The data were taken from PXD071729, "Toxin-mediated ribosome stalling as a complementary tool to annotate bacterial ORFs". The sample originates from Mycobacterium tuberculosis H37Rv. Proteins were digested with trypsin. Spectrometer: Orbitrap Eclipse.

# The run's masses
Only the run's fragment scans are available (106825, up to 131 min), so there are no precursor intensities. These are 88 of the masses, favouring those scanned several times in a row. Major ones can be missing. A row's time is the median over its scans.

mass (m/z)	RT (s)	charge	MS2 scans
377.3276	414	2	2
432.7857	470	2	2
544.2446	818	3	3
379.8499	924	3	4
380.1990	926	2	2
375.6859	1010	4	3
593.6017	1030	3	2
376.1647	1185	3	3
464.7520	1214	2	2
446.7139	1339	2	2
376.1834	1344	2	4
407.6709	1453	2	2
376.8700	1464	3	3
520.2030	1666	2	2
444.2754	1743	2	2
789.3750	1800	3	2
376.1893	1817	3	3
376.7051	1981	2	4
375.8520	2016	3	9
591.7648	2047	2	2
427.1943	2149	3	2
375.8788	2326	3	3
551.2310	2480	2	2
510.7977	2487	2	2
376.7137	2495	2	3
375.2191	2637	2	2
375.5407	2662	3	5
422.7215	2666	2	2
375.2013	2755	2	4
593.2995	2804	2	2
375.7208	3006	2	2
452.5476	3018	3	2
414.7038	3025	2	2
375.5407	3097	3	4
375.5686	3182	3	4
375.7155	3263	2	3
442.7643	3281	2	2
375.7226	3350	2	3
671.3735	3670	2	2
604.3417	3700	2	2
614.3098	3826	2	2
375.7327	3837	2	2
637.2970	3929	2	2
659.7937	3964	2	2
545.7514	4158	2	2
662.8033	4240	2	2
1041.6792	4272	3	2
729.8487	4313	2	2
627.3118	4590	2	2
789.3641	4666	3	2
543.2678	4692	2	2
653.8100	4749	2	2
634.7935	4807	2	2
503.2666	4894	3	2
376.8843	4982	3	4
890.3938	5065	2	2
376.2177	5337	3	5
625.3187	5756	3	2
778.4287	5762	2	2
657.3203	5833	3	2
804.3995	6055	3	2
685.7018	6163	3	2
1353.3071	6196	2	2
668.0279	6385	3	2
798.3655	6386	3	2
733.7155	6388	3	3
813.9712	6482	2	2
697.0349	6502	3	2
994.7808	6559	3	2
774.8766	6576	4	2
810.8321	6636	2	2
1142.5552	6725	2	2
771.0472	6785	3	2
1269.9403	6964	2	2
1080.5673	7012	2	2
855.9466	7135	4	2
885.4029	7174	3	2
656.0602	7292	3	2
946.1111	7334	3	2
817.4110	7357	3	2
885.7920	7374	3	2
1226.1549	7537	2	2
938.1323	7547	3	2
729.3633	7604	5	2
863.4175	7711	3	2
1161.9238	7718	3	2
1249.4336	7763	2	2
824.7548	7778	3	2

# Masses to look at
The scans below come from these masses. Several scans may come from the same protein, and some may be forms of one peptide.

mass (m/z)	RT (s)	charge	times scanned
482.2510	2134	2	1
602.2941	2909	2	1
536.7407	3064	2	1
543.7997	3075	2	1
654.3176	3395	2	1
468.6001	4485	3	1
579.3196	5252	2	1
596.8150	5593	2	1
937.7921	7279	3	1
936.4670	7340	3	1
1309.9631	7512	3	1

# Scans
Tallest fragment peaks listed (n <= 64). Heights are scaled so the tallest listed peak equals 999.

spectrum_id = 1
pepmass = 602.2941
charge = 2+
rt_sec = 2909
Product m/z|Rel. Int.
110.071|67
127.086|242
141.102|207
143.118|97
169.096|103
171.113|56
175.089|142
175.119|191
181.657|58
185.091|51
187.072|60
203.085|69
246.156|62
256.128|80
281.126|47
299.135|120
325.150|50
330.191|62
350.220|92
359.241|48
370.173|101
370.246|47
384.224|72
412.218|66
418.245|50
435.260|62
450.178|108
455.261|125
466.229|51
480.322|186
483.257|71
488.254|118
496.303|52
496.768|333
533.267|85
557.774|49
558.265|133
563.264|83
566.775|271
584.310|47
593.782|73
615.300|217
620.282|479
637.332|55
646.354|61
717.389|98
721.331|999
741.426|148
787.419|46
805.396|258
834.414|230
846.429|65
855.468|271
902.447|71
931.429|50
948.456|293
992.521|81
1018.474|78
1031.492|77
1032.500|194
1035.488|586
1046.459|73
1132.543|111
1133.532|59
Ion assignments: 175.119 -> y1 | 450.178 -> y3 | 563.264 -> y4 | 620.282 -> y5 | 721.331 -> y6 | 834.414 -> y7 | 948.456 -> y8 | 1035.488 -> y9 | 1132.543 -> y10 | 566.775 -> y10++ | 169.096 -> b2 | 256.128 -> b3 | 370.173 -> b4 | 483.257 -> b5 | 584.310 -> b6 | 931.429 -> y8-NH3 | 557.774 -> y10-H2O++ | 558.265 -> y10-NH3++ | 466.229 -> b5-NH3 | 141.102 -> a2 | 455.261 -> a5 | 593.782 -> parent-NH3++ | 143.118 -> internal GI-CO | 171.113 -> internal GI | 185.091 -> internal PS | 281.126 -> internal PSN-H2O | 299.135 -> internal PSN | 412.218 -> internal PSNL
Match: APSNLTGIC(cam)DR
Reliability: confident
From: Probable monoacyl phosphatidylinositol tetramannoside-binding protein LpqW (lpqW, P9WGU7)

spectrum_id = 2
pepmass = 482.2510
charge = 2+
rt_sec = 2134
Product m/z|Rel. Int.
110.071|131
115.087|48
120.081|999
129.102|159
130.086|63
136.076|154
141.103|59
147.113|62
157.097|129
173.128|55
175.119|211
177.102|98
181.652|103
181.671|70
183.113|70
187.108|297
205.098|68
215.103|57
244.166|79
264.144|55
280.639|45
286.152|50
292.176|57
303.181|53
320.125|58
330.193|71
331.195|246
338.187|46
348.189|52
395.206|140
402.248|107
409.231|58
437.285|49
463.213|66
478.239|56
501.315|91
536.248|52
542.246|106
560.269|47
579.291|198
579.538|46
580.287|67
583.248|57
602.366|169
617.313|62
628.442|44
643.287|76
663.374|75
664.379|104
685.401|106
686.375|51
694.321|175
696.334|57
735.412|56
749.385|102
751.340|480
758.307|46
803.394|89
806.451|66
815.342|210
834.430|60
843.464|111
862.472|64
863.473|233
Ion assignments: 175.119 -> y1 | 303.181 -> y2 | 402.248 -> y3 | 501.315 -> y4 | 602.366 -> y5 | 749.385 -> y6 | 215.103 -> b2 | 286.152 -> y2-NH3 | 685.401 -> y6-CH4SO | 187.108 -> a2
Match: DVM(ox)TVVQR
Reliability: confident
From: DNA integrity scanning protein DisA (disA, P9WNW5)

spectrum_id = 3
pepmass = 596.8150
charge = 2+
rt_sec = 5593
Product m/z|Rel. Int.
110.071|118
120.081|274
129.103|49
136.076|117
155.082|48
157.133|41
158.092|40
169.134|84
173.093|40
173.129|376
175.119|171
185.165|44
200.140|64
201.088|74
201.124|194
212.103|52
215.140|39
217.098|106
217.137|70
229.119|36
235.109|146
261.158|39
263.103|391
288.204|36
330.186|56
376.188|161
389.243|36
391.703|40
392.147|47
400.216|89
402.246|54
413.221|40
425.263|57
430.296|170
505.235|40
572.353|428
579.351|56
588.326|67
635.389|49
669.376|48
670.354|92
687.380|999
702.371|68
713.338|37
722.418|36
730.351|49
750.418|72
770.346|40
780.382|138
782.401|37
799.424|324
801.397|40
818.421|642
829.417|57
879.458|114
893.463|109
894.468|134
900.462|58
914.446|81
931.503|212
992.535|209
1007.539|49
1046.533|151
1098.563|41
Ion assignments: 175.119 -> y1 | 288.204 -> y2 | 635.389 -> y5 | 750.418 -> y6 | 879.458 -> y7 | 992.535 -> y8 | 201.088 -> b2 | 158.092 -> y1-NH3 | 173.093 -> a2 | 120.081 -> F immonium
Match: AEIEDFVTLR
Reliability: probable
From: DNA integrity scanning protein DisA (disA, P9WNW5)
Looks chimeric with: YGPGMGQALDPNYHLR [z=3] - 425.263 -> y3 | 588.326 -> y4 | 702.371 -> y5 | 799.424 -> y6 | 914.446 -> y7

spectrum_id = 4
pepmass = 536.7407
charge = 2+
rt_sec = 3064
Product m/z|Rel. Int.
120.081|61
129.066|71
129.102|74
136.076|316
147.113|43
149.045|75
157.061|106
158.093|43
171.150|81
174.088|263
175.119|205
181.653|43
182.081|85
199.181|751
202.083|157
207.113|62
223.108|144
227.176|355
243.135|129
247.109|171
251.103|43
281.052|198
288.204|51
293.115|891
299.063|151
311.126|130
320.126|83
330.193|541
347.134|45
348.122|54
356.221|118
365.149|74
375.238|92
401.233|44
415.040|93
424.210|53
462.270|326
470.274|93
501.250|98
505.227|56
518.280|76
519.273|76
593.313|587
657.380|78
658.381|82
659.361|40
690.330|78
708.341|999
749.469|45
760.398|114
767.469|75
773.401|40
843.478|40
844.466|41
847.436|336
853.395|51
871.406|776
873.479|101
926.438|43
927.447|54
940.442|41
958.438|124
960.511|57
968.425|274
Ion assignments: 175.119 -> y1 | 288.204 -> y2 | 375.238 -> y3 | 462.270 -> y4 | 593.313 -> y5 | 708.341 -> y6 | 871.406 -> y7 | 958.438 -> y8 | 202.083 -> b2 | 365.149 -> b3 | 158.093 -> y1-NH3 | 690.330 -> y6-H2O | 853.395 -> y7-H2O | 347.134 -> b3-H2O | 348.122 -> b3-NH3 | 174.088 -> a2 | 136.076 -> Y immonium
Match: NSYDMSSLR
Reliability: confident
From: Probable fatty-acid-CoA ligase FadD4 (Fatty-acid-CoA synthetase) (Fatty-acid-CoA synthase) (fadD4, P96396)

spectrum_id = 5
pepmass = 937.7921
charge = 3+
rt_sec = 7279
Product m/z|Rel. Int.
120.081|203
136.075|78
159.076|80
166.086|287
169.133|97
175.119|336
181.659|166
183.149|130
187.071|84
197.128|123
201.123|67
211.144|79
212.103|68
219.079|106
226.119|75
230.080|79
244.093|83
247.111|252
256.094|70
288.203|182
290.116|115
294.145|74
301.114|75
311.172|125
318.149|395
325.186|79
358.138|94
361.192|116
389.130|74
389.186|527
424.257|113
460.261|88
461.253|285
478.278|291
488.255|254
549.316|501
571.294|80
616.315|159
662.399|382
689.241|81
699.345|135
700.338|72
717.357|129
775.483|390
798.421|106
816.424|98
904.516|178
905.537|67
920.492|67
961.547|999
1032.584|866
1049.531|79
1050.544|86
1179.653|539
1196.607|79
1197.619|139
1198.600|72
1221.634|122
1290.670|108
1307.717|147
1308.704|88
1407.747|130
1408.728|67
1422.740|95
Ion assignments: 175.119 -> y1 | 288.203 -> y2 | 478.278 -> y3 | 549.316 -> y4 | 662.399 -> y5 | 775.483 -> y6 | 904.516 -> y7 | 961.547 -> y8 | 1032.584 -> y9 | 1179.653 -> y10 | 1307.717 -> y11 | 1422.740 -> y12 | 247.111 -> b2 | 318.149 -> b3 | 389.186 -> b4 | 488.255 -> b5 | 616.315 -> b6 | 717.357 -> b7 | 816.424 -> b8 | 461.253 -> y3-NH3 | 325.186 -> b4-CH4SO | 424.257 -> b5-CH4SO | 699.345 -> b7-H2O | 700.338 -> b7-NH3 | 798.421 -> b8-H2O | 361.192 -> a4 | 460.261 -> a5 | 159.076 -> internal SA | 187.071 -> internal AD | 201.123 -> internal TV | 219.079 -> internal M(ox)A | 244.093 -> internal DQ | 290.116 -> internal M(ox)AA | 301.114 -> internal DAN | 358.138 -> internal NDQ | 389.130 -> internal DSAD | 120.081 -> F immonium
Match: VM(ox)AAVQTVDSADANDQFAGELLAW(kyn)LR
Reliability: probable
From: Probable fatty-acid-CoA ligase FadD4 (Fatty-acid-CoA synthetase) (Fatty-acid-CoA synthase) (fadD4, P96396)

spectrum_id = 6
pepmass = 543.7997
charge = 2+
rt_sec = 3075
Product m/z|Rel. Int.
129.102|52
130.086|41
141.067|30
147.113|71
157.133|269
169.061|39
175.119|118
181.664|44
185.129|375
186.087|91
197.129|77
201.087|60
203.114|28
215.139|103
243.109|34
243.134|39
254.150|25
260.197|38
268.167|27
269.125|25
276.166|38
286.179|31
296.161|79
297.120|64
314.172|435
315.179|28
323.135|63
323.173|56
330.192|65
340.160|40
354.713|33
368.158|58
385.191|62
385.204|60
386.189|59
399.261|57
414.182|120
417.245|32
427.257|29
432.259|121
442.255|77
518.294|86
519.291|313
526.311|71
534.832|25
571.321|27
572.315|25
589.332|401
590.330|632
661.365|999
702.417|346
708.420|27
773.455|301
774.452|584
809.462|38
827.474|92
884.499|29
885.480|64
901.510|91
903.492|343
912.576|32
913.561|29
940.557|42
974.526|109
Ion assignments: 175.119 -> y1 | 417.245 -> y3 | 518.294 -> y4 | 589.332 -> y5 | 702.417 -> y6 | 773.455 -> y7 | 901.510 -> y8 | 186.087 -> b2 | 571.321 -> y5-H2O | 442.255 -> y8-H2O++ | 169.061 -> b2-NH3 | 297.120 -> b3-NH3 | 368.158 -> b4-NH3 | 268.167 -> internal IAT-H2O | 286.179 -> internal IAT | 399.261 -> internal IATL
Match: ANQAIATLER
Reliability: confident
From: DNA integrity scanning protein DisA (disA, P9WNW5)
Looks chimeric with: LAEIAASGVTR [z=2] - 185.129 -> b2 | 276.166 -> y2 | 314.172 -> b3 | 427.257 -> b4 | 432.259 -> y4 | 519.291 -> y5 | 590.330 -> y6 | 661.365 -> y7 | 774.452 -> y8 | 903.492 -> y9 | 974.526 -> y10

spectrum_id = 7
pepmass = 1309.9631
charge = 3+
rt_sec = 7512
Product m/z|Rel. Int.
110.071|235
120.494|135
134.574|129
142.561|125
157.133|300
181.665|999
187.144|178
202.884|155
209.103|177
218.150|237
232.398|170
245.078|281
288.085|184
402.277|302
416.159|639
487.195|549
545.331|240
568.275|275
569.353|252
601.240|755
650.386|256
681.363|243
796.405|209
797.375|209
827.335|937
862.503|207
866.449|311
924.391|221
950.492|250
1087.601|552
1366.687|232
Ion assignments: 218.150 -> y2 | 402.277 -> y4 | 650.386 -> y6 | 416.159 -> b3 | 487.195 -> b4 | 601.240 -> b5 | 827.335 -> b7 | 924.391 -> b8 | 209.103 -> internal HA | 245.078 -> internal DE | 288.085 -> internal DGD | 568.275 -> internal PPSTGQ | 110.071 -> H immonium
Match: DYHANPEPPSTGQINATLDELDALSDGDLLDFTALAK
Reliability: possible
From: DNA integrity scanning protein DisA (disA, P9WNW5), if the peptide is right

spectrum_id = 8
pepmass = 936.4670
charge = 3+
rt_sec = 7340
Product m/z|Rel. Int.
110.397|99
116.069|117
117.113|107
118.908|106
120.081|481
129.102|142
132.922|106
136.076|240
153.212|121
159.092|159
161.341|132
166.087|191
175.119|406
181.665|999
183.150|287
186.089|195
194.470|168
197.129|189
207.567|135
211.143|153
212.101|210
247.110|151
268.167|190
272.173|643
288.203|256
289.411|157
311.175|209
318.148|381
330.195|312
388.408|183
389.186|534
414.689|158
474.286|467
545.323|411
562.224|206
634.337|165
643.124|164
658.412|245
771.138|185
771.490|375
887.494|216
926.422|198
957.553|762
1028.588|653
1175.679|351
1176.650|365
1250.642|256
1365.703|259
Relative to scan 5, this peptide measures about 3.98 Da lighter. Recurring here: that scan's b2, b3, b4, y1 and y2. Shifted by that mass: scan 5's y5 to 658.412, y6 to 771.490, y8 to 957.553, y9 to 1028.588, y10 to 1175.679.
Ion assignments: 175.119 -> y1 | 288.203 -> y2 | 474.286 -> y3 | 545.323 -> y4 | 658.412 -> y5 | 771.490 -> y6 | 957.553 -> y8 | 1028.588 -> y9 | 1175.679 -> y10 | 247.110 -> b2 | 318.148 -> b3 | 389.186 -> b4 | 186.089 -> internal AN | 120.081 -> F immonium | 159.092 -> W immonium
Match: VM(ox)AAVQTVDSADANDQFAGELLAWLR
Reliability: probable
From: Probable fatty-acid-CoA ligase FadD4 (Fatty-acid-CoA synthetase) (Fatty-acid-CoA synthase) (fadD4, P96396)

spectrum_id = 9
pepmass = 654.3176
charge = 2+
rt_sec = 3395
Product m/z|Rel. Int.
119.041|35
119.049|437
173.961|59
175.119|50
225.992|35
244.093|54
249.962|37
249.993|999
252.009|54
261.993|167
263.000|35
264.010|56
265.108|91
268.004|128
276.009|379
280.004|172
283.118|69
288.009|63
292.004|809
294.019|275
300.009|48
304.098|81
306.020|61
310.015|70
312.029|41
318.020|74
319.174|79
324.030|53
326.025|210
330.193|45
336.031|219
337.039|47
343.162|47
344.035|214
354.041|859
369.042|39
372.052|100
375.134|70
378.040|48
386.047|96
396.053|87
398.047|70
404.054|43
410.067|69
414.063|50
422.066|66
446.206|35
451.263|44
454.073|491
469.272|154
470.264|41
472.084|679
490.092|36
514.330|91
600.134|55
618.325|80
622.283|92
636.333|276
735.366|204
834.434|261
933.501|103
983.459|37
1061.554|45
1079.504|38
Ion assignments: 175.119 -> y1 | 319.174 -> y3 | 622.283 -> y6 | 735.366 -> y7 | 834.434 -> y8 | 933.501 -> y9 | 1061.554 -> y11 | 304.098 -> b3 | 375.134 -> b4
Match: MDGAVVLSTDGSR
Reliability: probable
From: DNA integrity scanning protein DisA (disA, P9WNW5)

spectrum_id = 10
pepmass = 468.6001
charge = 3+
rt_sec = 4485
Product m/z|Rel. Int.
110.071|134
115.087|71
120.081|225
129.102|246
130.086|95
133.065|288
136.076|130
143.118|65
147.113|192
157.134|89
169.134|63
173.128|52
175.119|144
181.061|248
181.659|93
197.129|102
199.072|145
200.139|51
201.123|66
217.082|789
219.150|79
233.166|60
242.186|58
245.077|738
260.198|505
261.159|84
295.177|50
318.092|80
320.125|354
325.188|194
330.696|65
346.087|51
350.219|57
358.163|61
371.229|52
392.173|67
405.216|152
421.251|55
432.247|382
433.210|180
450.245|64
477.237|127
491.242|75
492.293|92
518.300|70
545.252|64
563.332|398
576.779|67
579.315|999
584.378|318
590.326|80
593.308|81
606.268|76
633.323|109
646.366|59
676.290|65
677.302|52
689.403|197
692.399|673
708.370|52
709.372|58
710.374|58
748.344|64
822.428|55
Ion assignments: 147.113 -> y1 | 260.198 -> y2 | 584.378 -> y5 | 350.219 -> b3 | 492.293 -> b5 | 563.332 -> b6 | 330.696 -> b7++ | 129.102 -> y1-H2O | 130.086 -> y1-NH3 | 242.186 -> y2-H2O | 371.229 -> y3-NH3 | 110.071 -> H immonium
Match: VIHAAAPC(cam)PVQIK
Reliability: confident
From: Probable fatty-acid-CoA ligase FadD4 (Fatty-acid-CoA synthetase) (Fatty-acid-CoA synthase) (fadD4, P96396)
Looks chimeric with: DEIFGDLK [z=2] - 245.077 -> b2 | 358.163 -> b3 | 432.247 -> y4 | 579.315 -> y5 | 692.399 -> y6

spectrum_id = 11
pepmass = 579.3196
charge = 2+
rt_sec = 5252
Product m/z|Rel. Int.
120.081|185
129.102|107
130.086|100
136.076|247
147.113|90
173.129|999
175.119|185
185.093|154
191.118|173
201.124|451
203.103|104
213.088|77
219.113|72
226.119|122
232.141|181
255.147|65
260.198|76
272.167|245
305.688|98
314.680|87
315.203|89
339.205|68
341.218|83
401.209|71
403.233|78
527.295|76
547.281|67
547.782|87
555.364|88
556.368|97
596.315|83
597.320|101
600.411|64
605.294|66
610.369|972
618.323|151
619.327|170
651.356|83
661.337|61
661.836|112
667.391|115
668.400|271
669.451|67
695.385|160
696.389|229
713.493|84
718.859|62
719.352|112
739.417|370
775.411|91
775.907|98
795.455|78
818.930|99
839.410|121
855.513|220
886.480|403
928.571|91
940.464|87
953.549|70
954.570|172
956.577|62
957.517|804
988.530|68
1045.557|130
Ion assignments: 175.119 -> y1 | 610.369 -> y5 | 305.688 -> y5++ | 739.417 -> y6 | 957.517 -> y8 | 201.124 -> b2 | 255.147 -> y2-NH3 | 527.295 -> y9-NH3++ | 173.129 -> a2 | 191.118 -> internal AF-CO | 219.113 -> internal AF | 226.119 -> internal PQ | 339.205 -> internal PQL | 120.081 -> F immonium
Match: SIAFEPQLPR
Reliability: confident
From: Probable fatty-acid-CoA ligase FadD4 (Fatty-acid-CoA synthetase) (Fatty-acid-CoA synthase) (fadD4, P96396)

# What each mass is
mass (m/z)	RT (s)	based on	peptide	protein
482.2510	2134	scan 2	DVM(ox)TVVQR	disA
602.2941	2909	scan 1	APSNLTGIC(cam)DR	lpqW
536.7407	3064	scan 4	NSYDMSSLR	fadD4
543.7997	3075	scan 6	ANQAIATLER	disA
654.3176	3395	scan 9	MDGAVVLSTDGSR	disA
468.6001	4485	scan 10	VIHAAAPC(cam)PVQIK	fadD4
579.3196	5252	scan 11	SIAFEPQLPR	fadD4
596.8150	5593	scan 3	AEIEDFVTLR	disA
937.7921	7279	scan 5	VM(ox)AAVQTVDSADANDQFAGELLAW(kyn)LR	fadD4
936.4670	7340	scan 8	VM(ox)AAVQTVDSADANDQFAGELLAWLR	fadD4
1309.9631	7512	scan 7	DYHANPEPPSTGQINATLDELDALSDGDLLDFTALAK (uncertain)	disA, if the peptide is right

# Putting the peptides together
- Scans 2, 3, 6 and 9: 4 peptides of DNA integrity scanning protein DisA (disA, P9WNW5). These scans cover residues 71-83, 151-160 and 175-192 of its 358 residues. Scan 7 may belong here too.
- Scans 4, 5, 8, 10 and 11: 4 peptides of Probable fatty-acid-CoA ligase FadD4 (Fatty-acid-CoA synthetase) (Fatty-acid-CoA synthase) (fadD4, P96396). These scans cover residues 299-307, 309-321, 475-500 and 511-520 of its 537 residues.